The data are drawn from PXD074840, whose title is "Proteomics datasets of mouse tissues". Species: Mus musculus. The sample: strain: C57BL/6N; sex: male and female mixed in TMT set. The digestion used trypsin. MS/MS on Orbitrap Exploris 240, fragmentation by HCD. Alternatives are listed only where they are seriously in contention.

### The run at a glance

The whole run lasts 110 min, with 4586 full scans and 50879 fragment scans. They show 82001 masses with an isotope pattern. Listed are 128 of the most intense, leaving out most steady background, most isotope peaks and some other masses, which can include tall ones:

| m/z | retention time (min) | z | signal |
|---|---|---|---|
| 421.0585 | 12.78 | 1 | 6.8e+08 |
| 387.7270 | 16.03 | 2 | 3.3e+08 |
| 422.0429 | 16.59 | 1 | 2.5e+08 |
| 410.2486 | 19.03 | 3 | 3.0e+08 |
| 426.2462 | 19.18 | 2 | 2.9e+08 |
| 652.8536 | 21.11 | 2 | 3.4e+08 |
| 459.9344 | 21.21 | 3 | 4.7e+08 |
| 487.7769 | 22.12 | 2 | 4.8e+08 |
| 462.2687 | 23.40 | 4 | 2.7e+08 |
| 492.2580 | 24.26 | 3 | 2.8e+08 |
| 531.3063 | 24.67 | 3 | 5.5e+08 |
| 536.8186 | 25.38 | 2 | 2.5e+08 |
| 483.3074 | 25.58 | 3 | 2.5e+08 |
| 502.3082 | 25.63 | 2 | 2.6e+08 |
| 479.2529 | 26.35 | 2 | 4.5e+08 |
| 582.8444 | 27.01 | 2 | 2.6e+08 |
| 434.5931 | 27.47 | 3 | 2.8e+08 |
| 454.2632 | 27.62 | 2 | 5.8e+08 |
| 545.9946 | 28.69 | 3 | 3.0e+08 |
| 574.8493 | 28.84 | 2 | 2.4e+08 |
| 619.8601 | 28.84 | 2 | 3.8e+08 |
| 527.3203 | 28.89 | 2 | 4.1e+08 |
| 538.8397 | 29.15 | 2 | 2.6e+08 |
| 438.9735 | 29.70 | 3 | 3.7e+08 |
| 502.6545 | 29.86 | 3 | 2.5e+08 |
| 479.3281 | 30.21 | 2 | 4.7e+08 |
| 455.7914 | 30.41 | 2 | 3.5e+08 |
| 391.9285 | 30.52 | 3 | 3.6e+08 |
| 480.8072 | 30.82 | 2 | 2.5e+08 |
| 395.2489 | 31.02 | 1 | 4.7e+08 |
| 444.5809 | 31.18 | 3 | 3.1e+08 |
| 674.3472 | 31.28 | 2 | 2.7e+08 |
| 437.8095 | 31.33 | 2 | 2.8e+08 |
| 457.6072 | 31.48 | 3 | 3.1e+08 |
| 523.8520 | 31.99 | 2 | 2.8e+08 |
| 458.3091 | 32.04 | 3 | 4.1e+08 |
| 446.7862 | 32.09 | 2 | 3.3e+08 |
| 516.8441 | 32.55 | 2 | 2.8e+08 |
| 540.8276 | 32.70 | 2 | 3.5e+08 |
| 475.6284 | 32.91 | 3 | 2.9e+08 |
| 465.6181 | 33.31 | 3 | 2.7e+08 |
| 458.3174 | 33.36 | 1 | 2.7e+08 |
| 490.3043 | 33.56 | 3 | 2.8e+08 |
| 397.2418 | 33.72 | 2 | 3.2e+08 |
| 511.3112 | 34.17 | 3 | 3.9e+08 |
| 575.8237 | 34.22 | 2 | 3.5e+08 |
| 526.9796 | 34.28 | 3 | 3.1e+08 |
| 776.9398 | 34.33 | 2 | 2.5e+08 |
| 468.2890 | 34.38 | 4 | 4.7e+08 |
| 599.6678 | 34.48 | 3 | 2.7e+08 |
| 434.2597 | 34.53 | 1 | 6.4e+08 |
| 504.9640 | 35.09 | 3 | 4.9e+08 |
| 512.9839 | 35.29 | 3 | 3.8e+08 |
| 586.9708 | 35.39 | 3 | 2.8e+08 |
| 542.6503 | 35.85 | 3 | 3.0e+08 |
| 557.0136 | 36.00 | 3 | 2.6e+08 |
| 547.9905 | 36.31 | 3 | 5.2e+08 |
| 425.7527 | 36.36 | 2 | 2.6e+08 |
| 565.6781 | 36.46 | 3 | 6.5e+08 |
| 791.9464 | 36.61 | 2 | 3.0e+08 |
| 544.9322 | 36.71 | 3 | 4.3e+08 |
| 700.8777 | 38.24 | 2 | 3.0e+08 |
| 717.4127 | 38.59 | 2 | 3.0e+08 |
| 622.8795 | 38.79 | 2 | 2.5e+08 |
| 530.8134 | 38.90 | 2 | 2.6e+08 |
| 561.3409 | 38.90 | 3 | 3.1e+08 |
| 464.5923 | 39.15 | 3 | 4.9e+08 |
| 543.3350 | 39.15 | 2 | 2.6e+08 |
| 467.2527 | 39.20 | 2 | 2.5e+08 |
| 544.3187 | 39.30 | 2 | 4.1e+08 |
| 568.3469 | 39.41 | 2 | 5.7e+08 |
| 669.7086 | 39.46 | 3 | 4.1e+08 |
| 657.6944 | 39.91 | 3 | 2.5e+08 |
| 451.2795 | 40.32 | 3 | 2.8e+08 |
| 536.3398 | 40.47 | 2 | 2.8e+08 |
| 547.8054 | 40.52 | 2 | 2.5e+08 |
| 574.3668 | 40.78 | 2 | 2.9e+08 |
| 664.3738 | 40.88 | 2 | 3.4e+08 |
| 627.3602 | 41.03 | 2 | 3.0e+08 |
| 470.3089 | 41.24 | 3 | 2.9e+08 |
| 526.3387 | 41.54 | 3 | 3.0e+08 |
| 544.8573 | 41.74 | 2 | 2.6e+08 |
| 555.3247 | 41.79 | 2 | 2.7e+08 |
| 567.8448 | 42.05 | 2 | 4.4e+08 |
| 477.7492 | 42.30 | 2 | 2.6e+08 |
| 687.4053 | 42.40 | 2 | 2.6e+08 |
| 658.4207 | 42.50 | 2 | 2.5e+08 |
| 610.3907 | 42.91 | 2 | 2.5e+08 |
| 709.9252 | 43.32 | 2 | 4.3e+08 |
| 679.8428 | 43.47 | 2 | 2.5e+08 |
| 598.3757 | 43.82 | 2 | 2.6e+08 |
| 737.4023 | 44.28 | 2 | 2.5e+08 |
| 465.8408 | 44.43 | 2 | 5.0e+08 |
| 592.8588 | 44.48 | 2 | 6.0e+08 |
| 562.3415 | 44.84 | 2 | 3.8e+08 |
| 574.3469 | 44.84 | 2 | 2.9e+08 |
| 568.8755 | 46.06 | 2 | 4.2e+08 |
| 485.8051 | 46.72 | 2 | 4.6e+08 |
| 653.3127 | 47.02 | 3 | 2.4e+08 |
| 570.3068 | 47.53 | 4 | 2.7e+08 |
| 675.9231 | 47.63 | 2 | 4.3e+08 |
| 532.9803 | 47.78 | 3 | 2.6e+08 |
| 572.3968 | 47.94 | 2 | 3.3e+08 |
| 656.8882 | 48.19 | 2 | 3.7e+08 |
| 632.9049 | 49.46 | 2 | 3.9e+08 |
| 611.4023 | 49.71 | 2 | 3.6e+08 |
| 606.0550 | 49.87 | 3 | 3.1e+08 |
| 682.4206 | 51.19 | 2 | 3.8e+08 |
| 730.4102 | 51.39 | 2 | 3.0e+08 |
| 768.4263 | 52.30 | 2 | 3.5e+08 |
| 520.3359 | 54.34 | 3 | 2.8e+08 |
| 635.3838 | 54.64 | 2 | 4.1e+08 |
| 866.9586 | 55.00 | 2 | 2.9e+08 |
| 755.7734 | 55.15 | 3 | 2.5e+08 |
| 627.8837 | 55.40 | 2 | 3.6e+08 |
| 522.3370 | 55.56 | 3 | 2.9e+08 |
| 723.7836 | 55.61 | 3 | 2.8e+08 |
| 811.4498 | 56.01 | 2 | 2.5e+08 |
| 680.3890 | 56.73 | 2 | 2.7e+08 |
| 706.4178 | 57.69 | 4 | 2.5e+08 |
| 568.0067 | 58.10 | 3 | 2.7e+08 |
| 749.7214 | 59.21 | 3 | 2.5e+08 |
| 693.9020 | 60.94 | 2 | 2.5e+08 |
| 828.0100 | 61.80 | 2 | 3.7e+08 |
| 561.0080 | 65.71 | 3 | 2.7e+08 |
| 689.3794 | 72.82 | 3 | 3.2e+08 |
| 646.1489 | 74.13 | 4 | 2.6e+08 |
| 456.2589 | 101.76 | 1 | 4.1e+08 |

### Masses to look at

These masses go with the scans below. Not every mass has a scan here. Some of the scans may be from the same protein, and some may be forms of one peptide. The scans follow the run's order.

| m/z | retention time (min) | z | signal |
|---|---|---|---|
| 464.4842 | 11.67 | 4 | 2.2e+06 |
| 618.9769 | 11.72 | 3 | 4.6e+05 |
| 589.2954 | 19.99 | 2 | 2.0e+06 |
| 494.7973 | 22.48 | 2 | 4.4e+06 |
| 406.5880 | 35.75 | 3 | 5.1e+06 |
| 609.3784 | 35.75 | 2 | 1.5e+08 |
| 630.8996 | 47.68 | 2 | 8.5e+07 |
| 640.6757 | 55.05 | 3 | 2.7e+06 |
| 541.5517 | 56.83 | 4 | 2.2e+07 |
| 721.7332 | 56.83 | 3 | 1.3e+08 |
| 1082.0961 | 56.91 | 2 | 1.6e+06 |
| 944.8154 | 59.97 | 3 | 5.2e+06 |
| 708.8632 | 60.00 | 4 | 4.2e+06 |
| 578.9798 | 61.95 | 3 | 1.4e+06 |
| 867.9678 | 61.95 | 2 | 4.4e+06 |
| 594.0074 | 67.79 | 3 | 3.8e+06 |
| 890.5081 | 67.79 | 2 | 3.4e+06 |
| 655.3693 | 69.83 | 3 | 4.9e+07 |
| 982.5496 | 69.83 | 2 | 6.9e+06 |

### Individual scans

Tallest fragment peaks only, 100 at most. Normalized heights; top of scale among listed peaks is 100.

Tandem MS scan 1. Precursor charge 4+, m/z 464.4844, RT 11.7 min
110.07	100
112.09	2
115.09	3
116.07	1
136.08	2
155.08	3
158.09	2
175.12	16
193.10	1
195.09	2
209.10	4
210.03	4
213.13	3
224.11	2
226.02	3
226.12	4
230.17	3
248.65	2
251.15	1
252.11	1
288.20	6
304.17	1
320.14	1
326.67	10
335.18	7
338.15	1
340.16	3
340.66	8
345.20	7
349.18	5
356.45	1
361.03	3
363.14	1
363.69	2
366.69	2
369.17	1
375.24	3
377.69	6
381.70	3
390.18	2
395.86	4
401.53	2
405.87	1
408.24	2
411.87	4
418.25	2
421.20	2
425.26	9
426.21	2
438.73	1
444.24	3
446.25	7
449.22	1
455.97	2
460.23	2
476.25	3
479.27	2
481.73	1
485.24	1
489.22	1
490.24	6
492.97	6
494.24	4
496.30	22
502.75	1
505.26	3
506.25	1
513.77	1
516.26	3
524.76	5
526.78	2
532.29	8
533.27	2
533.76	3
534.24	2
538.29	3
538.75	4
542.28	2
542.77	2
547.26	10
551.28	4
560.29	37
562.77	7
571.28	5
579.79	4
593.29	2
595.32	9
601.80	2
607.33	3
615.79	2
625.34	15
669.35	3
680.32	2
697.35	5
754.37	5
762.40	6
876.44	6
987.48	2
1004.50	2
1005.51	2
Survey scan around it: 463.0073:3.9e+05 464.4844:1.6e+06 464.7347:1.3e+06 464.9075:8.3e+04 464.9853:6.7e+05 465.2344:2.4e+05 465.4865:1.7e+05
Fragment ions: 175.12 y1; 288.20 y2; 425.26 y3; 213.13 y3²⁺; 496.30 y4; 248.65 y4²⁺; 625.34 y5; 762.40 y6; 381.70 y6²⁺; 876.44 y7; 438.73 y7²⁺; 1004.50 y8; 502.75 y8²⁺; 551.28 y9²⁺; 579.79 y10²⁺; 345.20 b1; 446.25 b2; 560.29 b3; 697.35 b4; 349.18 b4²⁺; 754.37 b5; 377.69 b5²⁺; 426.21 b6²⁺; 490.24 b7²⁺; 547.26 b8²⁺; 615.79 b9²⁺; 680.32 b10²⁺; 158.09 y1-NH3; 408.24 y3-NH3; 479.27 y4-NH3; 607.33 y5-H2O; 304.17 y5-H2O²⁺; 987.48 y8-NH3; 494.24 y8-NH3²⁺; 542.77 y9-NH3²⁺; 571.28 y10-NH3²⁺; 542.28 b3-H2O; 340.66 b4-NH3²⁺; 369.17 b5-NH3²⁺; 481.73 b7-NH3²⁺; 538.75 b8-NH3²⁺; 418.25 a2; 532.29 a3; 669.35 a4; 460.23 parent-NH3⁴⁺; 155.08 int GP; 195.09 int HG; 209.10 int AH; 224.11 int NH-CO; 226.12 int PQ; 251.15 int HL; 252.11 int NH; 320.14 int HEA-H2O; 338.15 int HEA; 340.16 int PQN; 110.07 H immonium; 112.09 R-NH3 immonium; 230.17 cleaved tag; 1005.51 y8 isotope
Candidate peptides:
  [+229.1629]-DTNHGPQNHEAHLR (prob. 0.99)
Protein: Cytosolic 10-formyltetrahydrofolate dehydrogenase (Aldh1l1, Q8R0Y6)

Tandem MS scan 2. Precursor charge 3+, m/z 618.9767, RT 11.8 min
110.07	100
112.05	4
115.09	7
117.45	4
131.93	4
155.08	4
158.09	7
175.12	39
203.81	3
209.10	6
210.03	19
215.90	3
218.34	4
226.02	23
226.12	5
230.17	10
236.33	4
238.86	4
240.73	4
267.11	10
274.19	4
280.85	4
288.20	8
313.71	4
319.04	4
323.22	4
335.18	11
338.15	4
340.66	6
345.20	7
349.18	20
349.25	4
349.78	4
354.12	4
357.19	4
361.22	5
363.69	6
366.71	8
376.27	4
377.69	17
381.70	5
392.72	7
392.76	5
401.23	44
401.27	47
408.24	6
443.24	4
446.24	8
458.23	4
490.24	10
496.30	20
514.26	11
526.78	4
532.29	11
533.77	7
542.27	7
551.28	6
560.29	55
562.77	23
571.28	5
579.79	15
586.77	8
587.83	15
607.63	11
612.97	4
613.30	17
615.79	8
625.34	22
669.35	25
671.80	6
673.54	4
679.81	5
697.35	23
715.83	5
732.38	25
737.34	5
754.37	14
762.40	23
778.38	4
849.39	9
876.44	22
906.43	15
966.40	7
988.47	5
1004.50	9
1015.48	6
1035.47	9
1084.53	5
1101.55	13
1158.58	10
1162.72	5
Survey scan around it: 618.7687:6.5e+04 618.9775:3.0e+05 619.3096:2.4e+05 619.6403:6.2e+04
The same neutral mass as scan 1, in a different charge state and at about the same time. The peaks in common include that scan's y4, y5, y6, y6²⁺, y7, y8, y9²⁺ and y10²⁺.
Fragment ions: 175.12 y1; 288.20 y2; 496.30 y4; 625.34 y5; 762.40 y6; 381.70 y6²⁺; 876.44 y7; 1004.50 y8; 1101.55 y9; 551.28 y9²⁺; 1158.58 y10; 579.79 y10²⁺; 345.20 b1; 446.24 b2; 560.29 b3; 697.35 b4; 349.18 b4²⁺; 754.37 b5; 377.69 b5²⁺; 490.24 b7²⁺; 615.79 b9²⁺; 715.83 b11²⁺; 158.09 y1-NH3; 408.24 y3-NH3; 1084.53 y9-NH3; 571.28 y10-NH3²⁺; 542.27 b3-H2O; 340.66 b4-NH3²⁺; 737.34 b5-NH3; 671.80 b10-NH3²⁺; 532.29 a3; 669.35 a4; 612.97 parent-H2O³⁺; 613.30 parent-NH3³⁺; 155.08 int GP; 209.10 int AH; 226.12 int PQ; 267.11 int HE; 338.15 int HEA; 110.07 H immonium; 230.17 cleaved tag
Candidate peptides:
  [+229.1629]-DTNHGPQNHEAHLR (prob. 0.99)
Protein: Cytosolic 10-formyltetrahydrofolate dehydrogenase (Aldh1l1, Q8R0Y6)

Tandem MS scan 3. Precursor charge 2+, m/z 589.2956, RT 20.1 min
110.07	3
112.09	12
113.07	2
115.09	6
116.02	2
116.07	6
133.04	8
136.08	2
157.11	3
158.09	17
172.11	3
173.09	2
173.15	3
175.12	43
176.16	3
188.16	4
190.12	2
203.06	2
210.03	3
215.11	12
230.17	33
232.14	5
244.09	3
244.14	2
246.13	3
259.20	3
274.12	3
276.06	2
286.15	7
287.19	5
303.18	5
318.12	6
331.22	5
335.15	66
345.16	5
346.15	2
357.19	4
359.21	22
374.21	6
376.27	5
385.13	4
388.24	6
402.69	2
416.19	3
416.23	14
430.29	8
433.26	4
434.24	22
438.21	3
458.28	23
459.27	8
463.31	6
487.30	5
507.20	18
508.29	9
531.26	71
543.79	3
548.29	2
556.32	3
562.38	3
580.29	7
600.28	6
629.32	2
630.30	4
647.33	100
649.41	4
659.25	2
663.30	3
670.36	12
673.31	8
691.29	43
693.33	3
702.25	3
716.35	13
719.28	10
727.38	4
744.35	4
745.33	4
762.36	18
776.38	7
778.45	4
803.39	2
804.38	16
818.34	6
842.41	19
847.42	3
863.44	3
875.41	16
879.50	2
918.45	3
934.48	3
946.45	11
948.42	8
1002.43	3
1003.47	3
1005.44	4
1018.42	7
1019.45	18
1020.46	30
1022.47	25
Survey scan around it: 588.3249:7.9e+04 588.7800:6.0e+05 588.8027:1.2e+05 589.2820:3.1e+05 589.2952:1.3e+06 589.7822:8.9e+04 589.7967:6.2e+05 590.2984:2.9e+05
Fragment ions: 175.12 y1; 232.14 y2; 303.18 y3; 374.21 y4; 487.30 y5; 647.33 y6; 762.36 y7; 287.19 b1; 416.23 b2; 531.26 b3; 691.29 b4; 804.38 b5; 875.41 b6; 946.45 b7; 1003.47 b8; 157.11 y1-H2O; 158.09 y1-NH3; 215.11 y2-NH3; 286.15 y3-NH3; 357.19 y4-NH3; 630.30 y6-NH3; 745.33 y7-NH3; 259.20 a1; 388.24 a2; 663.30 a4; 776.38 a5; 847.42 a6; 918.45 a7; 580.29 parent-H2O²⁺; 246.13 int C[+57.0215]I-CO; 274.12 int C[+57.0215]I; 276.06 int N[+0.9840]C[+57.0215]; 345.16 int C[+57.0215]IA; 416.19 int C[+57.0215]IAA; 112.09 R-NH3 immonium; 133.04 C(cam) immonium; 230.17 cleaved tag
Candidate peptides:
  [+229.1629]-GEN[+0.9840]C[+57.0215]IAAGR (prob. 0.99)
Protein: Cytosolic 10-formyltetrahydrofolate dehydrogenase (Aldh1l1, Q8R0Y6) (or a close relative)

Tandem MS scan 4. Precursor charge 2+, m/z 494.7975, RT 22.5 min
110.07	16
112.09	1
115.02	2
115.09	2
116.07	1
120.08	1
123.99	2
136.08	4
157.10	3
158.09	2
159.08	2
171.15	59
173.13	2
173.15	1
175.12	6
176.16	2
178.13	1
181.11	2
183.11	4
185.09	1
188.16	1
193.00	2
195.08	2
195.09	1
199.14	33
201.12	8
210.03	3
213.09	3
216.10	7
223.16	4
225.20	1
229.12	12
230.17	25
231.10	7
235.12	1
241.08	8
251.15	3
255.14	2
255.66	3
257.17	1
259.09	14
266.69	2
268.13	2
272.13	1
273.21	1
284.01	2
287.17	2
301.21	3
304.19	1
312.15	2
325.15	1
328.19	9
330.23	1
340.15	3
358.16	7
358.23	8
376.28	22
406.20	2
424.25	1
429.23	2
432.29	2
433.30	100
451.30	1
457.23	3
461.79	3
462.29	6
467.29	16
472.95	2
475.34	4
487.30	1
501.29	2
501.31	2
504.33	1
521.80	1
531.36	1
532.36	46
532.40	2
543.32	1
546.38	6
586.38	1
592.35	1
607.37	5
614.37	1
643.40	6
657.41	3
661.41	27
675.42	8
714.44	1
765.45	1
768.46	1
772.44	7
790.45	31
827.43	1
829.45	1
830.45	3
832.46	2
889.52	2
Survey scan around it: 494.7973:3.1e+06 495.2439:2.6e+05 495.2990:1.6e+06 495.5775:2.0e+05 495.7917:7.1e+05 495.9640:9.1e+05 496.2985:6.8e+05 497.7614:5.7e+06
Fragment ions: 376.28 y1; 433.30 y2; 532.36 y3; 661.41 y4; 790.45 y5; 889.52 y6; 199.14 b2; 328.19 b3; 457.23 b4; 643.40 y4-H2O; 772.44 y5-H2O; 171.15 a2; 429.23 a4; 157.10 int VG; 201.12 int VE-CO; 229.12 int VE; 231.10 int EE-CO; 241.08 int EE-H2O; 259.09 int EE; 340.15 int VEE-H2O; 358.16 int VEE; 230.17 cleaved tag
Candidate peptides:
  VVEEVGK[+229.1629] (prob. 0.99)
Protein: Cytosolic 10-formyltetrahydrofolate dehydrogenase (Aldh1l1, Q8R0Y6)

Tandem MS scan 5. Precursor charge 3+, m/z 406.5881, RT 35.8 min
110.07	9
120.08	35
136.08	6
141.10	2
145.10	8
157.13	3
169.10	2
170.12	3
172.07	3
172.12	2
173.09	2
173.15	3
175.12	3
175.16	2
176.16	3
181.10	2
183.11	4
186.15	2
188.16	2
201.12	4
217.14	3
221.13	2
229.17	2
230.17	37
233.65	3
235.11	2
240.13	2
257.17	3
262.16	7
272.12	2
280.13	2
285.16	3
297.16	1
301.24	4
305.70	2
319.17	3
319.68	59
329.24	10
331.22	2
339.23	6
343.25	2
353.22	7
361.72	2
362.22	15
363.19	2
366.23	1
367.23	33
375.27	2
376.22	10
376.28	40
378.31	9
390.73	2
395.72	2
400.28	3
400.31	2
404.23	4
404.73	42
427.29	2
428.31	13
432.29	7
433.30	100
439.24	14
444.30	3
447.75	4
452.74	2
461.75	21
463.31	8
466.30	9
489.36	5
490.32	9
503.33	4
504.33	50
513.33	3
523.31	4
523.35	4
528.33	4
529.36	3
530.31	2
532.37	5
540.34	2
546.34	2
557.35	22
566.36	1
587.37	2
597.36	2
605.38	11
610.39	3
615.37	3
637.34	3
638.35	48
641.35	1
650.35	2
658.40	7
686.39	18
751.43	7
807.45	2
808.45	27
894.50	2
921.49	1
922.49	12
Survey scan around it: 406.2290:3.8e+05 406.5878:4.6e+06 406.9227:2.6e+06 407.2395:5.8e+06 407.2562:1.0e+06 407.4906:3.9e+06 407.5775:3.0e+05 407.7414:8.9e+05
Against scan 4, the neutral mass is about 229.16 Da heavier. The peaks in common include that scan's y1, y2 and y3. Moved by the same mass: scan 4's b2 to 428.31, b3 to 557.35, b4 to 686.39.
Fragment ions: 376.28 y1; 433.30 y2; 532.37 y3; 329.24 b1; 428.31 b2; 557.35 b3; 686.39 b4; 301.24 a1; 400.31 a2; 529.36 a3; 658.40 a4; 230.17 cleaved tag
Candidate peptides:
  [+229.1629]-VVEEVGK[+229.1629] (prob. 0.99)
Protein: Cytosolic 10-formyltetrahydrofolate dehydrogenase (Aldh1l1, Q8R0Y6)
Likely co-fragmented peptide: [+229.1629]-HVGDLGNVTAGK[+229.1629] (4+, m/z 407.24): 466.30 b2; 504.33 y3; 523.31 b3; 605.38 y4; 638.35 b4; 751.43 b5; 808.45 b6; 922.49 b7

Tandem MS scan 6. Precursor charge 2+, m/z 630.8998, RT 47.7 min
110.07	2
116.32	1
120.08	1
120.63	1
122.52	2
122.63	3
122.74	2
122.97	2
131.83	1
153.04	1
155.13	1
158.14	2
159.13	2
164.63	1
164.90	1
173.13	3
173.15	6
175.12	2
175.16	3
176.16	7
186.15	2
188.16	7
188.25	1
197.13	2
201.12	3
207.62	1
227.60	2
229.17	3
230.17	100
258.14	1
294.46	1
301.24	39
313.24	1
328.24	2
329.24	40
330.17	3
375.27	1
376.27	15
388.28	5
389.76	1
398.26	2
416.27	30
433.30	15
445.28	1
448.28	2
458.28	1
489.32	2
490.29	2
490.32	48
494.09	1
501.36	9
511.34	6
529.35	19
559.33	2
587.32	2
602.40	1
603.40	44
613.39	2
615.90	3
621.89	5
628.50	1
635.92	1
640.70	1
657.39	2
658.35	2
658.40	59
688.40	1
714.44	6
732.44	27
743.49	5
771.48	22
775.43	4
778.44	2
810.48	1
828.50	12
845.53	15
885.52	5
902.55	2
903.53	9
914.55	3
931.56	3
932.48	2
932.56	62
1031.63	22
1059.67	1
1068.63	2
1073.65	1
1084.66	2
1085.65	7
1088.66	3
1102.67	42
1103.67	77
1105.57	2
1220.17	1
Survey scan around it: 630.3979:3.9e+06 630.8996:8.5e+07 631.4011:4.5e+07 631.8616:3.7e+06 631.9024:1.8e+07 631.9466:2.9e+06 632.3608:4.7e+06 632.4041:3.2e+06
Fragment ions: 376.27 y1; 433.30 y2; 490.32 y3; 603.40 y4; 732.44 y5; 845.53 y6; 932.56 y7; 329.24 b1; 416.27 b2; 529.35 b3; 658.40 b4; 771.48 b5; 828.50 b6; 885.52 b7; 714.44 y5-H2O; 914.55 y7-H2O; 398.26 b2-H2O; 511.34 b3-H2O; 301.24 a1; 388.28 a2; 501.36 a3; 743.49 a5; 621.89 parent-H2O²⁺; 173.13 int SL-CO; 201.12 int SL; 330.17 int SLE; 230.17 cleaved tag
Candidate peptides:
  [+229.1629]-VSLELGGK[+229.1629] (prob. 0.99)
Protein: Cytosolic 10-formyltetrahydrofolate dehydrogenase (Aldh1l1, Q8R0Y6) (or a close relative)

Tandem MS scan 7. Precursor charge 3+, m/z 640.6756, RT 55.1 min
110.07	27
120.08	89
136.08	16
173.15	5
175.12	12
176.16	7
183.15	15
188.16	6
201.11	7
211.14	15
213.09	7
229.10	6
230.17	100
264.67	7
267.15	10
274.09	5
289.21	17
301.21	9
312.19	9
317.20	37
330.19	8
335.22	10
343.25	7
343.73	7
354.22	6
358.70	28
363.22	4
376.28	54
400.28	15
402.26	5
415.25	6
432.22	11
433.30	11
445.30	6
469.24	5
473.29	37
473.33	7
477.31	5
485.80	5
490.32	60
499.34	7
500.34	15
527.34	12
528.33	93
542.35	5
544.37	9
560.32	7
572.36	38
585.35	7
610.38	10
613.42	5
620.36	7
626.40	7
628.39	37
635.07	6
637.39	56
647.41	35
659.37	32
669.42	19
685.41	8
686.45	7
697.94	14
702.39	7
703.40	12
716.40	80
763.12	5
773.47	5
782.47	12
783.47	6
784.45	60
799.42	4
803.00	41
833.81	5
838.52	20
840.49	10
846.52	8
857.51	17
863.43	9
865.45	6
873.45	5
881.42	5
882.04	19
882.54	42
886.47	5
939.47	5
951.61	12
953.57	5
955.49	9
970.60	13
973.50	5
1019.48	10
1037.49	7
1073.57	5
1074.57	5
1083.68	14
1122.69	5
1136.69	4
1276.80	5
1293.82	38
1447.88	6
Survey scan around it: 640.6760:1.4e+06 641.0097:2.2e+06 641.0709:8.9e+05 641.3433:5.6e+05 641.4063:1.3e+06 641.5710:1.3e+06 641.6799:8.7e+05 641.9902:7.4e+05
Fragment ions: 376.28 y1; 490.32 y2; 637.39 y3; 784.45 y4; 301.21 b1; 400.28 b2; 528.33 b3; 659.37 b4; 716.40 b5; 863.43 b6; 1037.49 b8; 473.29 y2-NH3; 620.36 y3-NH3; 886.47 b7-CH4SO; 973.50 b8-CH4SO; 1019.48 b8-H2O; 500.34 a3; 120.08 F immonium; 230.17 cleaved tag
Candidate peptides:
  [+229.1629]-AVQMGM[+15.9949]SSVFFNK[+229.1629] (prob. 0.99)
Protein: Cytosolic 10-formyltetrahydrofolate dehydrogenase (Aldh1l1, Q8R0Y6)
Likely co-fragmented peptide: [+229.1629]-SPLTPILLGNPGRK[+229.1629] (3+, m/z 641.07): 527.34 b3; 628.39 b4; 686.45 y4; 838.52 b6; 857.51 y6; 951.61 b7; 970.60 y7; 1083.68 y8; 1293.82 y10

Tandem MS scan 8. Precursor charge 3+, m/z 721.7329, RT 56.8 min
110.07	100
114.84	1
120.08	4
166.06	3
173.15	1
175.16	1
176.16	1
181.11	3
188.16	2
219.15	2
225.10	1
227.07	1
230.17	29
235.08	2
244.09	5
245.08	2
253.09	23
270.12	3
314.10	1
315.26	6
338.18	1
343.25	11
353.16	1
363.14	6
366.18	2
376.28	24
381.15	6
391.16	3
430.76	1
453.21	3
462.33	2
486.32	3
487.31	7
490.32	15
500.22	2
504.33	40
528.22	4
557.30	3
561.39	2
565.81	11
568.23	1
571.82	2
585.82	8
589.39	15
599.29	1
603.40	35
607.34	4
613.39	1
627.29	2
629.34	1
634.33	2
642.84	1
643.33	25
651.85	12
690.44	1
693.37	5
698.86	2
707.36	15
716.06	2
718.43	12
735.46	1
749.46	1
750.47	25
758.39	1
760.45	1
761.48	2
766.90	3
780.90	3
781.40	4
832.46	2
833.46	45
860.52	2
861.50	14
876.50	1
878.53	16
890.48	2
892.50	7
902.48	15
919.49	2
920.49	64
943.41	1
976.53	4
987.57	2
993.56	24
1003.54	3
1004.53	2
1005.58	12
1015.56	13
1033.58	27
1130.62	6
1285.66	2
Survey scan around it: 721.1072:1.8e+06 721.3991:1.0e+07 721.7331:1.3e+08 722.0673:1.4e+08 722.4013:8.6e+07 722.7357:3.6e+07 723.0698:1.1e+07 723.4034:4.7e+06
Fragment ions: 376.28 y1; 504.33 y2; 603.40 y3; 750.47 y4; 878.53 y5; 993.56 y6; 1130.62 y7; 565.81 y7²⁺; 343.25 b1; 490.32 b2; 589.39 b3; 718.43 b4; 833.46 b5; 920.49 b6; 1033.58 b7; 585.82 b8²⁺; 1285.66 b9; 643.33 b9²⁺; 707.36 b10²⁺; 780.90 b11²⁺; 486.32 y2-H2O; 487.31 y2-NH3; 861.50 y5-NH3; 976.53 y6-NH3; 557.30 y7-NH3²⁺; 902.48 b6-H2O; 1015.56 b7-H2O; 634.33 b9-H2O²⁺; 315.26 a1; 462.33 a2; 561.39 a3; 690.44 a4; 892.50 a6; 1005.58 a7; 716.06 parent-NH3³⁺; 225.10 int HD-CO; 227.07 int ED-H2O; 244.09 int DQ; 245.08 int ED; 253.09 int HD; 338.18 int SIH; 366.18 int IHD; 381.15 int HDQ; 391.16 int DQF; 453.21 int DSIH; 528.22 int HDQF; 110.07 H immonium; 120.08 F immonium; 230.17 cleaved tag; 781.40 b11²⁺ isotope
Candidate peptides:
  [+229.1629]-LFVEDSIHDQFVQK[+229.1629] (prob. 0.99)
Protein: Cytosolic 10-formyltetrahydrofolate dehydrogenase (Aldh1l1, Q8R0Y6)

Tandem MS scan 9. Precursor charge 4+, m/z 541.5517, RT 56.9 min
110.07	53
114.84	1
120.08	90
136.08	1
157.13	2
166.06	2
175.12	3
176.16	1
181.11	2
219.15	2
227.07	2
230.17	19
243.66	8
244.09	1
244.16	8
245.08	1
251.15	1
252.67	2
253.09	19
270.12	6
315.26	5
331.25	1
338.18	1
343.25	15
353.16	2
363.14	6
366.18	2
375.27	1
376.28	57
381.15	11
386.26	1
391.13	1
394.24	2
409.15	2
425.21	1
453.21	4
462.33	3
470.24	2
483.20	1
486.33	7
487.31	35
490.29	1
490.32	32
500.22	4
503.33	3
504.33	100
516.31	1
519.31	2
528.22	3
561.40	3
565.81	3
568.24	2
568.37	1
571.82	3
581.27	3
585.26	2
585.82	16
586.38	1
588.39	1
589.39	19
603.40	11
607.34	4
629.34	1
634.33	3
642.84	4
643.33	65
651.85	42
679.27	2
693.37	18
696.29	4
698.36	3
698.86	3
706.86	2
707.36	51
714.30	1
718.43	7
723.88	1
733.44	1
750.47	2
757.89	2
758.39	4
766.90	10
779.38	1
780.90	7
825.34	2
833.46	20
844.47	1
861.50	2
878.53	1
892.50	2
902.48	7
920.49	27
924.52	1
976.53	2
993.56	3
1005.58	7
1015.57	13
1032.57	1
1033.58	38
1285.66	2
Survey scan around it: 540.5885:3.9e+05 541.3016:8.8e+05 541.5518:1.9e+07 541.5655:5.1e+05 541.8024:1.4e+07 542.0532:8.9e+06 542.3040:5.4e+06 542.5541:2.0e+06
The same neutral mass as scan 8, in a different charge state and at about the same time. Shared peaks include scan 8's b11²⁺, y1, y2, y3, y4, y5, y6 and y7²⁺.
Fragment ions: 376.28 y1; 504.33 y2; 252.67 y2²⁺; 603.40 y3; 750.47 y4; 878.53 y5; 993.56 y6; 565.81 y7²⁺; 343.25 b1; 490.32 b2; 589.39 b3; 718.43 b4; 833.46 b5; 920.49 b6; 1033.58 b7; 585.82 b8²⁺; 1285.66 b9; 643.33 b9²⁺; 707.36 b10²⁺; 780.90 b11²⁺; 486.33 y2-H2O; 487.31 y2-NH3; 244.16 y2-NH3²⁺; 586.38 y3-NH3; 733.44 y4-NH3; 861.50 y5-NH3; 976.53 y6-NH3; 902.48 b6-H2O; 1015.57 b7-H2O; 634.33 b9-H2O²⁺; 698.36 b10-H2O²⁺; 315.26 a1; 462.33 a2; 561.40 a3; 892.50 a6; 1005.58 a7; 227.07 int ED-H2O; 244.09 int DQ; 245.08 int ED; 251.15 int IH; 253.09 int HD; 338.18 int SIH; 366.18 int IHD; 381.15 int HDQ; 453.21 int DSIH; 528.22 int HDQF; 110.07 H immonium; 120.08 F immonium; 230.17 cleaved tag; 698.86 b10-H2O²⁺ isotope
Candidate peptides:
  [+229.1629]-LFVEDSIHDQFVQK[+229.1629] (prob. 0.99)
Protein: Cytosolic 10-formyltetrahydrofolate dehydrogenase (Aldh1l1, Q8R0Y6)

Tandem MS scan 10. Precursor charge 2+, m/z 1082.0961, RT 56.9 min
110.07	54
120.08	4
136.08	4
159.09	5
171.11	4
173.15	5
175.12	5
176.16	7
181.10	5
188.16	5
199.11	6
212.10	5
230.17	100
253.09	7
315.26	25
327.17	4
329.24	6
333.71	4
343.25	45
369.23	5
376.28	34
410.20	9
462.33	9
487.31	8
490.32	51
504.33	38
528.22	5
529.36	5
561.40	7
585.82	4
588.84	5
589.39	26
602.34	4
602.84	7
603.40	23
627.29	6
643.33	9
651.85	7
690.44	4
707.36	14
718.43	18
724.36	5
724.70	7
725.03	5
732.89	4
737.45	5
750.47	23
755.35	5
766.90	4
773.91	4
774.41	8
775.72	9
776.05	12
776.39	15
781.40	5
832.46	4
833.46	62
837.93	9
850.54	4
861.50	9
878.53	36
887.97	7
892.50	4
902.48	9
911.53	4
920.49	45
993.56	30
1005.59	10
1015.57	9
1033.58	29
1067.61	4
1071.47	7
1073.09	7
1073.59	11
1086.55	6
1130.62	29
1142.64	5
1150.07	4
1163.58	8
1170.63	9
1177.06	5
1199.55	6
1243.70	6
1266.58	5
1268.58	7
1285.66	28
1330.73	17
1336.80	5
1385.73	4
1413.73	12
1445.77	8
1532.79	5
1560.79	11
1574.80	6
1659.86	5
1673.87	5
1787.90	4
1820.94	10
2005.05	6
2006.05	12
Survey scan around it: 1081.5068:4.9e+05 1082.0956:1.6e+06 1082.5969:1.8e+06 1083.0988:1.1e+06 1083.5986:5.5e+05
The same neutral mass as scan 9, at another charge and at about the same time. Shared peaks include scan 9's b9²⁺, b10²⁺, y1, y2, y3, y4, y5 and y6.
Fragment ions: 376.28 y1; 504.33 y2; 603.40 y3; 750.47 y4; 878.53 y5; 993.56 y6; 1130.62 y7; 1243.70 y8; 1330.73 y9; 1574.80 y11; 1673.87 y12; 1820.94 y13; 343.25 b1; 490.32 b2; 589.39 b3; 718.43 b4; 833.46 b5; 920.49 b6; 1033.58 b7; 1170.63 b8; 585.82 b8²⁺; 1285.66 b9; 643.33 b9²⁺; 1413.73 b10; 707.36 b10²⁺; 1560.79 b11; 1659.86 b12; 1787.90 b13; 487.31 y2-NH3; 861.50 y5-NH3; 902.48 b6-H2O; 1015.57 b7-H2O; 315.26 a1; 462.33 a2; 561.40 a3; 690.44 a4; 892.50 a6; 1005.59 a7; 1142.64 a8; 1385.73 a10; 1532.79 a11; 1073.09 parent-H2O²⁺; 1073.59 parent-NH3²⁺; 253.09 int HD; 528.22 int HDQF; 110.07 H immonium; 120.08 F immonium; 230.17 cleaved tag
Candidate peptides:
  [+229.1629]-LFVEDSIHDQFVQK[+229.1629] (prob. 0.99)
Protein: Cytosolic 10-formyltetrahydrofolate dehydrogenase (Aldh1l1, Q8R0Y6)

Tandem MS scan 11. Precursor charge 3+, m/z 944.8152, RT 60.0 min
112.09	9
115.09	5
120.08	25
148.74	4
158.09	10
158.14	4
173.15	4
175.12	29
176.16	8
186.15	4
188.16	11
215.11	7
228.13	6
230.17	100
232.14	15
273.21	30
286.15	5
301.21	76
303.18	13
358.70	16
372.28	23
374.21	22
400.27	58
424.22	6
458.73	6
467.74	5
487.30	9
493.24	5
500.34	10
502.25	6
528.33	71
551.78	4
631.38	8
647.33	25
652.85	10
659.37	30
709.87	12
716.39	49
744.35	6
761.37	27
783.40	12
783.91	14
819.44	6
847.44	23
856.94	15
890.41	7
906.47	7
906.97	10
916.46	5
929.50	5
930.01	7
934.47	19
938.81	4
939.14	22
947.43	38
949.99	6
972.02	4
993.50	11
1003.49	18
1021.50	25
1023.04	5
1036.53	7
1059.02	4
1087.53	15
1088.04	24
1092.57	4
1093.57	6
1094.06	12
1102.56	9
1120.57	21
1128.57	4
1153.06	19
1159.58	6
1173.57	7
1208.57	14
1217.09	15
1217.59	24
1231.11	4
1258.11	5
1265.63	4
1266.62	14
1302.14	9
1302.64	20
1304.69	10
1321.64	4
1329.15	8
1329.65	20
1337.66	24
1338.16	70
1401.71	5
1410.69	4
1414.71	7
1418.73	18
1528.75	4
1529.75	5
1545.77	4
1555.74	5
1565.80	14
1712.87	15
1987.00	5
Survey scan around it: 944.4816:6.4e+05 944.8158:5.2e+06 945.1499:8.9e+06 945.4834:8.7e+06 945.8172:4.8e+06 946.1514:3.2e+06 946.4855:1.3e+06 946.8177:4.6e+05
Against scan 7, this peptide measures about 912.42 Da heavier. Recurring here: scan 7's b1, b2, b3, b4 and b5.
Fragment ions: 175.12 y1; 232.14 y2; 303.18 y3; 374.21 y4; 487.30 y5; 647.33 y6; 761.37 y7; 890.41 y8; 947.43 y9; 1304.69 y10; 652.85 y10²⁺; 1418.73 y11; 709.87 y11²⁺; 1565.80 y12; 783.40 y12²⁺; 1712.87 y13; 856.94 y13²⁺; 906.47 y14²⁺; 949.99 y15²⁺; 993.50 y16²⁺; 1059.02 y17²⁺; 1087.53 y18²⁺; 1153.06 y19²⁺; 1217.09 y20²⁺; 1266.62 y21²⁺; 301.21 b1; 400.27 b2; 528.33 b3; 659.37 b4; 716.39 b5; 847.44 b6; 934.47 b7; 1021.50 b8; 1120.57 b9; 1414.71 b11; 1528.75 b12; 972.02 b14²⁺; 1036.53 b15²⁺; 1093.57 b16²⁺; 1173.57 b17²⁺; 1265.63 b19²⁺; 158.09 y1-NH3; 215.11 y2-NH3; 286.15 y3-NH3; 744.35 y7-NH3; 1401.71 y11-NH3; 1208.57 y20-NH3²⁺; 1258.11 y21-NH3²⁺; 916.46 b7-H2O; 1003.49 b8-H2O; 1102.56 b9-H2O; 273.21 a1; 372.28 a2; 500.34 a3; 631.38 a4; 819.44 a6; 1092.57 a9; 938.81 parent-H2O³⁺; 939.14 parent-NH3³⁺; 228.13 int VQ; 112.09 R-NH3 immonium; 120.08 F immonium; 230.17 cleaved tag; 783.91 y12²⁺ isotope; 906.97 y14²⁺ isotope; 1088.04 y18²⁺ isotope; 1094.06 b16²⁺ isotope; 1217.59 y20²⁺ isotope; 1529.75 b12 isotope
Candidate peptides:
  [+229.1629]-AVQMGMSSVFFNK[+229.1629]GENC[+57.0215]IAAGR (prob. 0.99)
Protein: Cytosolic 10-formyltetrahydrofolate dehydrogenase (Aldh1l1, Q8R0Y6)

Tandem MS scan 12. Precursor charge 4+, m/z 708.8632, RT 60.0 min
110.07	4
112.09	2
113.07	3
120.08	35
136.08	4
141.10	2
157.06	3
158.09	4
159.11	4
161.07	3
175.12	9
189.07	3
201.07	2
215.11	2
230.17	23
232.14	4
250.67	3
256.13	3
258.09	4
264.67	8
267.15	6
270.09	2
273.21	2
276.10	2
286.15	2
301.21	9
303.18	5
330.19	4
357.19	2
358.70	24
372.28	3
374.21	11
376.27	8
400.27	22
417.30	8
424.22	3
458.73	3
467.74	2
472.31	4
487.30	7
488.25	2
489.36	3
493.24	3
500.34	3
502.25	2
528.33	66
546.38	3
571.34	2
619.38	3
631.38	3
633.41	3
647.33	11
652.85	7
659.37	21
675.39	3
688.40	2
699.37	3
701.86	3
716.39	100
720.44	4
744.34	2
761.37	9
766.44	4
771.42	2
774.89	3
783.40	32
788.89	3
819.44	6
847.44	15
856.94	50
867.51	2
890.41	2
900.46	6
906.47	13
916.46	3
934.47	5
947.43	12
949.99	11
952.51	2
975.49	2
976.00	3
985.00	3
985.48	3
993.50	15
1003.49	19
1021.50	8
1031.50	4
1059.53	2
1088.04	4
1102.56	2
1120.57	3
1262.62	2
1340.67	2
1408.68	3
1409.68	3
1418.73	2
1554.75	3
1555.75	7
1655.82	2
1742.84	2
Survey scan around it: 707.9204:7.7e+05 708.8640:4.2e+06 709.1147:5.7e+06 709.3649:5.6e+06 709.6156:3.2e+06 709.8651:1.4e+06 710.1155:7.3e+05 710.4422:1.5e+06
The same neutral mass as scan 11, in a different charge state and at about the same time. Recurring here: scan 11's y9, y10²⁺, y11, y12²⁺, y13²⁺, y14²⁺, y15²⁺ and y16²⁺.
Fragment ions: 175.12 y1; 232.14 y2; 303.18 y3; 374.21 y4; 487.30 y5; 647.33 y6; 761.37 y7; 890.41 y8; 947.43 y9; 652.85 y10²⁺; 1418.73 y11; 783.40 y12²⁺; 856.94 y13²⁺; 906.47 y14²⁺; 949.99 y15²⁺; 993.50 y16²⁺; 301.21 b1; 400.27 b2; 528.33 b3; 659.37 b4; 716.39 b5; 847.44 b6; 934.47 b7; 1021.50 b8; 1120.57 b9; 158.09 y1-NH3; 215.11 y2-NH3; 286.15 y3-NH3; 357.19 y4-NH3; 744.34 y7-NH3; 774.89 y12-NH3²⁺; 985.00 y16-NH3²⁺; 699.37 b5-NH3; 916.46 b7-H2O; 1003.49 b8-H2O; 1102.56 b9-H2O; 273.21 a1; 372.28 a2; 500.34 a3; 631.38 a4; 688.40 a5; 819.44 a6; 161.07 int MG-CO; 189.07 int MG; 258.09 int GMS-H2O; 276.10 int GMS; 472.31 int NK[+229.1629]; 619.38 int FNK[+229.1629]; 766.44 int FFNK[+229.1629]; 112.09 R-NH3 immonium; 120.08 F immonium; 230.17 cleaved tag
Candidate peptides:
  [+229.1629]-AVQMGMSSVFFNK[+229.1629]GENC[+57.0215]IAAGR (prob. 0.99)
Protein: Cytosolic 10-formyltetrahydrofolate dehydrogenase (Aldh1l1, Q8R0Y6)

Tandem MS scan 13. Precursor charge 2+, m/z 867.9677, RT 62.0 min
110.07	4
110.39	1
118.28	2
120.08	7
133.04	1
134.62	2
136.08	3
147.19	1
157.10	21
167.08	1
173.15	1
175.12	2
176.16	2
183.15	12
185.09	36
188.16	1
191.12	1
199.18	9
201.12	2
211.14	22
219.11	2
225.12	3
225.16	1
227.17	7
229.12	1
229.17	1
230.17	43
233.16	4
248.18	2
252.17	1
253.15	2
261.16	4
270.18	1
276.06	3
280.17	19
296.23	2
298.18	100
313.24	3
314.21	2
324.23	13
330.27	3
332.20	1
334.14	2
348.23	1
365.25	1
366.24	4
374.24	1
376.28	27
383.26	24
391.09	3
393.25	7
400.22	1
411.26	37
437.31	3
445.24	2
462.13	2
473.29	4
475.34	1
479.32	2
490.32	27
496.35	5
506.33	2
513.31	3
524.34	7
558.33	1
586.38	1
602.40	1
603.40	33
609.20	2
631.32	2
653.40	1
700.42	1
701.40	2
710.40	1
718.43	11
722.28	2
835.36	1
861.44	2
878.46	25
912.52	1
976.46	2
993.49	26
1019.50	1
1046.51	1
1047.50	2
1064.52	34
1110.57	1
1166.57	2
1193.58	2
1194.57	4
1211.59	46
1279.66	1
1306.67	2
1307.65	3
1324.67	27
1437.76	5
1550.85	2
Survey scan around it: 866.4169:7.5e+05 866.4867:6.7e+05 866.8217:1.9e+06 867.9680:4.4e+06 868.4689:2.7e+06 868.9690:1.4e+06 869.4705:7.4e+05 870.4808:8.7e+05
Fragment ions: 376.28 y1; 490.32 y2; 603.40 y3; 718.43 y4; 878.46 y5; 993.49 y6; 1064.52 y7; 1211.59 y8; 1324.67 y9; 1437.76 y10; 1550.85 y11; 185.09 b2; 298.18 b3; 411.26 b4; 524.34 b5; 473.29 y2-NH3; 586.38 y3-NH3; 700.42 y4-H2O; 701.40 y4-NH3; 861.44 y5-NH3; 976.46 y6-NH3; 1046.51 y7-H2O; 1047.50 y7-NH3; 1193.58 y8-H2O; 1194.57 y8-NH3; 1306.67 y9-H2O; 1307.65 y9-NH3; 167.08 b2-H2O; 280.17 b3-H2O; 393.25 b4-H2O; 506.33 b5-H2O; 653.40 b6-H2O; 157.10 a2; 270.18 a3; 383.26 a4; 496.35 a5; 183.15 int PL-CO; 191.12 int FA-CO; 199.18 int LI-CO; 201.12 int DL-CO; 211.14 int PL; 219.11 int FA; 227.17 int LI; 229.12 int DL; 233.16 int IF-CO; 261.16 int IF; 276.06 int DC[+57.0215]; 324.23 int PLI; 332.20 int IFA; 334.14 int FAD; 374.24 int IIF; 391.09 int DC[+57.0215]D; 437.31 int PLII; 462.13 int ADC[+57.0215]D; 120.08 F immonium; 133.04 C(cam) immonium; 230.17 cleaved tag
Candidate peptides:
  SPLIIFADC[+57.0215]DLNK[+229.1629] (prob. 0.99)
Protein: Cytosolic 10-formyltetrahydrofolate dehydrogenase (Aldh1l1, Q8R0Y6)

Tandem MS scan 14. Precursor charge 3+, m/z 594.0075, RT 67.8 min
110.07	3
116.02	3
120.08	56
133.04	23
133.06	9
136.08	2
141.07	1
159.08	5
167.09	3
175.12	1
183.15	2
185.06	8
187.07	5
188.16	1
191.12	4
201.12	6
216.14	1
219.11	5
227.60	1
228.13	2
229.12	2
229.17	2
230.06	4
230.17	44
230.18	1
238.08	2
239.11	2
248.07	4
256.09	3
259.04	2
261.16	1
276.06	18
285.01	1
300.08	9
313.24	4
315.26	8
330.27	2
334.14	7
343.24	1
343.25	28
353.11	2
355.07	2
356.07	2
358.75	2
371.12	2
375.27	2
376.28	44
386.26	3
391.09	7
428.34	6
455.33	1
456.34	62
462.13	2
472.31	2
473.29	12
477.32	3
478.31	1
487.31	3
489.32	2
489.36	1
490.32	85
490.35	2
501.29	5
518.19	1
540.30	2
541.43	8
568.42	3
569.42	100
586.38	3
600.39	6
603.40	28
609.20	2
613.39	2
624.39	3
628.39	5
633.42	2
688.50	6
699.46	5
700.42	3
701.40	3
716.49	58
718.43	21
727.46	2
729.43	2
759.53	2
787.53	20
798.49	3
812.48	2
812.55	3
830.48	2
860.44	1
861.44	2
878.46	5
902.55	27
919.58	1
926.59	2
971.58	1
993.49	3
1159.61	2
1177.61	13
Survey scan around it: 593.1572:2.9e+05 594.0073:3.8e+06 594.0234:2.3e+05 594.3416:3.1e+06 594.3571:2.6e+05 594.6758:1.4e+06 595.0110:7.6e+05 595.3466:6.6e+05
Relative to scan 13, the neutral mass is about 45.08 Da heavier. Shared peaks include scan 13's y1, y2, y3, y4, y5 and y6. Moved by the same mass: scan 13's b3 to 343.25 (b1 here), b4 to 456.34 (b2 here), b5 to 569.42 (b3 here).
Fragment ions: 376.28 y1; 490.32 y2; 603.40 y3; 718.43 y4; 878.46 y5; 993.49 y6; 343.25 b1; 456.34 b2; 569.42 b3; 716.49 b4; 787.53 b5; 902.55 b6; 1177.61 b8; 472.31 y2-H2O; 473.29 y2-NH3; 586.38 y3-NH3; 700.42 y4-H2O; 701.40 y4-NH3; 860.44 y5-H2O; 861.44 y5-NH3; 1159.61 b8-H2O; 315.26 a1; 428.34 a2; 541.43 a3; 688.50 a4; 759.53 a5; 159.08 int AD-CO; 187.07 int AD; 191.12 int FA-CO; 201.12 int DL-CO; 219.11 int FA; 228.13 int LN; 229.12 int DL; 248.07 int DC[+57.0215]-CO; 261.16 int IF; 276.06 int DC[+57.0215]; 334.14 int FAD; 391.09 int DC[+57.0215]D; 462.13 int ADC[+57.0215]D; 120.08 F immonium; 133.04 C(cam) immonium; 230.17 cleaved tag
Candidate peptides:
  [+229.1629]-LIIFADC[+57.0215]DLNK[+229.1629] (prob. 0.99)
Protein: Cytosolic 10-formyltetrahydrofolate dehydrogenase (Aldh1l1, Q8R0Y6)

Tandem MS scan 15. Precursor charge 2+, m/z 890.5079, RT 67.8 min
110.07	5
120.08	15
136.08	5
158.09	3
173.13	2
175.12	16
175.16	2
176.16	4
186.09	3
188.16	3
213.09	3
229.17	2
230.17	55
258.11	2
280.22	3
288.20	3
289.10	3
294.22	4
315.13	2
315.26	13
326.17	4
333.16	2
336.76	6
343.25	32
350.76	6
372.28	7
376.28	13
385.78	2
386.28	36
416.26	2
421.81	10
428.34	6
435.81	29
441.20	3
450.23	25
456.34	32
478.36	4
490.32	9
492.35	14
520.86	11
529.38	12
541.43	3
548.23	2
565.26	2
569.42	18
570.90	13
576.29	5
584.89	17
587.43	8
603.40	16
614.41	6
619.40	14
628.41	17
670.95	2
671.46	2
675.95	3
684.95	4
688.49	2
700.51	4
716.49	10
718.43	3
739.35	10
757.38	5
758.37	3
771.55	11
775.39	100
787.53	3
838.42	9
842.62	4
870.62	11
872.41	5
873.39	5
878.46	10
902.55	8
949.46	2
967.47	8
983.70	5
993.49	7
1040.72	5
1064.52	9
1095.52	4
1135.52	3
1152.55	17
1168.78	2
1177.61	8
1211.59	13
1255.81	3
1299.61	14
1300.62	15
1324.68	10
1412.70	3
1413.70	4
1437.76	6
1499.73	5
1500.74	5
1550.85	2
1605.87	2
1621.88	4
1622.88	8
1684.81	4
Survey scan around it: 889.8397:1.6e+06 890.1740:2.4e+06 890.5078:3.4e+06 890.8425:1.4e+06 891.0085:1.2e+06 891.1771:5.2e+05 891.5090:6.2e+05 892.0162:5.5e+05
Same neutral mass as scan 14, in a different charge state and at about the same time. Recurring here: scan 14's b6, b8, y1, y2, y3, y4, y5 and y6.
Fragment ions: 376.28 y1; 490.32 y2; 603.40 y3; 718.43 y4; 878.46 y5; 993.49 y6; 1064.52 y7; 1211.59 y8; 1324.68 y9; 1437.76 y10; 343.25 b1; 456.34 b2; 569.42 b3; 716.49 b4; 787.53 b5; 902.55 b6; 1177.61 b8; 315.26 a1; 428.34 a2; 541.43 a3; 688.49 a4; 120.08 F immonium; 230.17 cleaved tag
Candidate peptides:
  [+229.1629]-LIIFADC[+57.0215]DLNK[+229.1629] (prob. 0.99)
Protein: Cytosolic 10-formyltetrahydrofolate dehydrogenase (Aldh1l1, Q8R0Y6)

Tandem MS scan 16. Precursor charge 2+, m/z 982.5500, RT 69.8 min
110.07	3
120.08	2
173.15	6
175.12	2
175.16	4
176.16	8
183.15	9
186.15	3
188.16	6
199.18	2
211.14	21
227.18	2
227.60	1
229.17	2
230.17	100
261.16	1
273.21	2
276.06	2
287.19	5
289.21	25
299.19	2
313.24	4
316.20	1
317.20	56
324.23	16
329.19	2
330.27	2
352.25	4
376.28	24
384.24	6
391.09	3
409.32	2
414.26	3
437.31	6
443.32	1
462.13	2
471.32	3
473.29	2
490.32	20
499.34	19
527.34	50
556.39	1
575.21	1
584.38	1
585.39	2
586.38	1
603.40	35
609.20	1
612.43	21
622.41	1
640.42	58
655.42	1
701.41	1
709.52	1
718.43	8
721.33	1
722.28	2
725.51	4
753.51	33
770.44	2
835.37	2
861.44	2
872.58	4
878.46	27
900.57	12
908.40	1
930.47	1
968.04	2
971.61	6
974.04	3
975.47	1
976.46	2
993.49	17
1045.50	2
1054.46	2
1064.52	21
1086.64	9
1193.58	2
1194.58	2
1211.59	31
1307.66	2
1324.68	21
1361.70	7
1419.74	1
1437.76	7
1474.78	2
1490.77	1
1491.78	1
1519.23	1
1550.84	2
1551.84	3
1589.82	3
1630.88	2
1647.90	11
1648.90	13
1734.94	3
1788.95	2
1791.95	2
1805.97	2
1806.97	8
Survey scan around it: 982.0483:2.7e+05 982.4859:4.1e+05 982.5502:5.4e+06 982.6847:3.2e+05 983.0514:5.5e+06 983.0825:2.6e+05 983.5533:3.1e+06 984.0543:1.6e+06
Relative to scan 13, this peptide measures about 229.16 Da heavier. Recurring here: that scan's y4, y5, y6, y7, y8, y9, y10 and y11. Shifted by that mass: scan 13's b2 to 414.26, b3 to 527.34, b4 to 640.42, b5 to 753.51.
Fragment ions: 376.28 y1; 490.32 y2; 603.40 y3; 718.43 y4; 878.46 y5; 993.49 y6; 1064.52 y7; 1211.59 y8; 1324.68 y9; 1437.76 y10; 1550.84 y11; 1647.90 y12; 317.20 b1; 414.26 b2; 527.34 b3; 640.42 b4; 753.51 b5; 900.57 b6; 971.61 b7; 1086.64 b8; 1361.70 b10; 1474.78 b11; 473.29 y2-NH3; 586.38 y3-NH3; 701.41 y4-NH3; 861.44 y5-NH3; 975.47 y6-H2O; 976.46 y6-NH3; 1193.58 y8-H2O; 1307.66 y9-NH3; 1419.74 y10-H2O; 1630.88 y12-NH3; 622.41 b4-H2O; 289.21 a1; 499.34 a3; 612.43 a4; 725.51 a5; 872.58 a6; 974.04 parent-NH3²⁺; 183.15 int PL-CO; 199.18 int LI-CO; 211.14 int PL; 227.18 int LI; 261.16 int IF; 276.06 int DC[+57.0215]; 324.23 int PLI; 391.09 int DC[+57.0215]D; 437.31 int PLII; 462.13 int ADC[+57.0215]D; 584.38 int PLIIF; 655.42 int PLIIFA; 120.08 F immonium; 230.17 cleaved tag; 1194.58 y8-H2O isotope; 1551.84 y11 isotope; 1648.90 y12 isotope
Candidate peptides:
  [+229.1629]-SPLIIFADC[+57.0215]DLNK[+229.1629] (prob. 0.99)
Protein: Cytosolic 10-formyltetrahydrofolate dehydrogenase (Aldh1l1, Q8R0Y6)

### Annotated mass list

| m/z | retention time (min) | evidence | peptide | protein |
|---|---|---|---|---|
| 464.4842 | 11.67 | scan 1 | [+229.1629]-DTNHGPQNHEAHLR | Aldh1l1 |
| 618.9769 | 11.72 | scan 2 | [+229.1629]-DTNHGPQNHEAHLR | Aldh1l1 |
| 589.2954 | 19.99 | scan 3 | [+229.1629]-GEN[+0.9840]C[+57.0215]IAAGR | Aldh1l1 (or a close relative) |
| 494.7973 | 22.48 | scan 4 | VVEEVGK[+229.1629] | Aldh1l1 |
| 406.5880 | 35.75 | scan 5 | [+229.1629]-VVEEVGK[+229.1629] | Aldh1l1 |
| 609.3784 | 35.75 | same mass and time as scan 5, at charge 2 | [+229.1629]-VVEEVGK[+229.1629] | Aldh1l1 |
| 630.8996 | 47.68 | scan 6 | [+229.1629]-VSLELGGK[+229.1629] | Aldh1l1 (or a close relative) |
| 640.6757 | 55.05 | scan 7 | [+229.1629]-AVQMGM[+15.9949]SSVFFNK[+229.1629] | Aldh1l1 |
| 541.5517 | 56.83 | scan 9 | [+229.1629]-LFVEDSIHDQFVQK[+229.1629] | Aldh1l1 |
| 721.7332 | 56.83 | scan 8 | [+229.1629]-LFVEDSIHDQFVQK[+229.1629] | Aldh1l1 |
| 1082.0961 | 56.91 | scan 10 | [+229.1629]-LFVEDSIHDQFVQK[+229.1629] | Aldh1l1 |
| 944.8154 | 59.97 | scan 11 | [+229.1629]-AVQMGMSSVFFNK[+229.1629]GENC[+57.0215]IAAGR | Aldh1l1 |
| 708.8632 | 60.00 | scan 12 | [+229.1629]-AVQMGMSSVFFNK[+229.1629]GENC[+57.0215]IAAGR | Aldh1l1 |
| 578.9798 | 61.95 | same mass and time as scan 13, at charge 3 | SPLIIFADC[+57.0215]DLNK[+229.1629] | Aldh1l1 |
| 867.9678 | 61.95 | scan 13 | SPLIIFADC[+57.0215]DLNK[+229.1629] | Aldh1l1 |
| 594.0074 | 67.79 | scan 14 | [+229.1629]-LIIFADC[+57.0215]DLNK[+229.1629] | Aldh1l1 |
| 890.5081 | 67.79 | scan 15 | [+229.1629]-LIIFADC[+57.0215]DLNK[+229.1629] | Aldh1l1 |
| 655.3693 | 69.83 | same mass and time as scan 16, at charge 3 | [+229.1629]-SPLIIFADC[+57.0215]DLNK[+229.1629] | Aldh1l1 |
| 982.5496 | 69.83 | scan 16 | [+229.1629]-SPLIIFADC[+57.0215]DLNK[+229.1629] | Aldh1l1 |

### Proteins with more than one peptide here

- Scans 1, 2, 3, 4, 5, 6, 7, 8, 9, 10, 11, 12, 13, 14, 15 and 16: 9 peptides of Cytosolic 10-formyltetrahydrofolate dehydrogenase (Aldh1l1, Q8R0Y6). These scans cover residues 670-733 and 743-756 of its 902 residues. 2 of the peptides could also come from a close relative.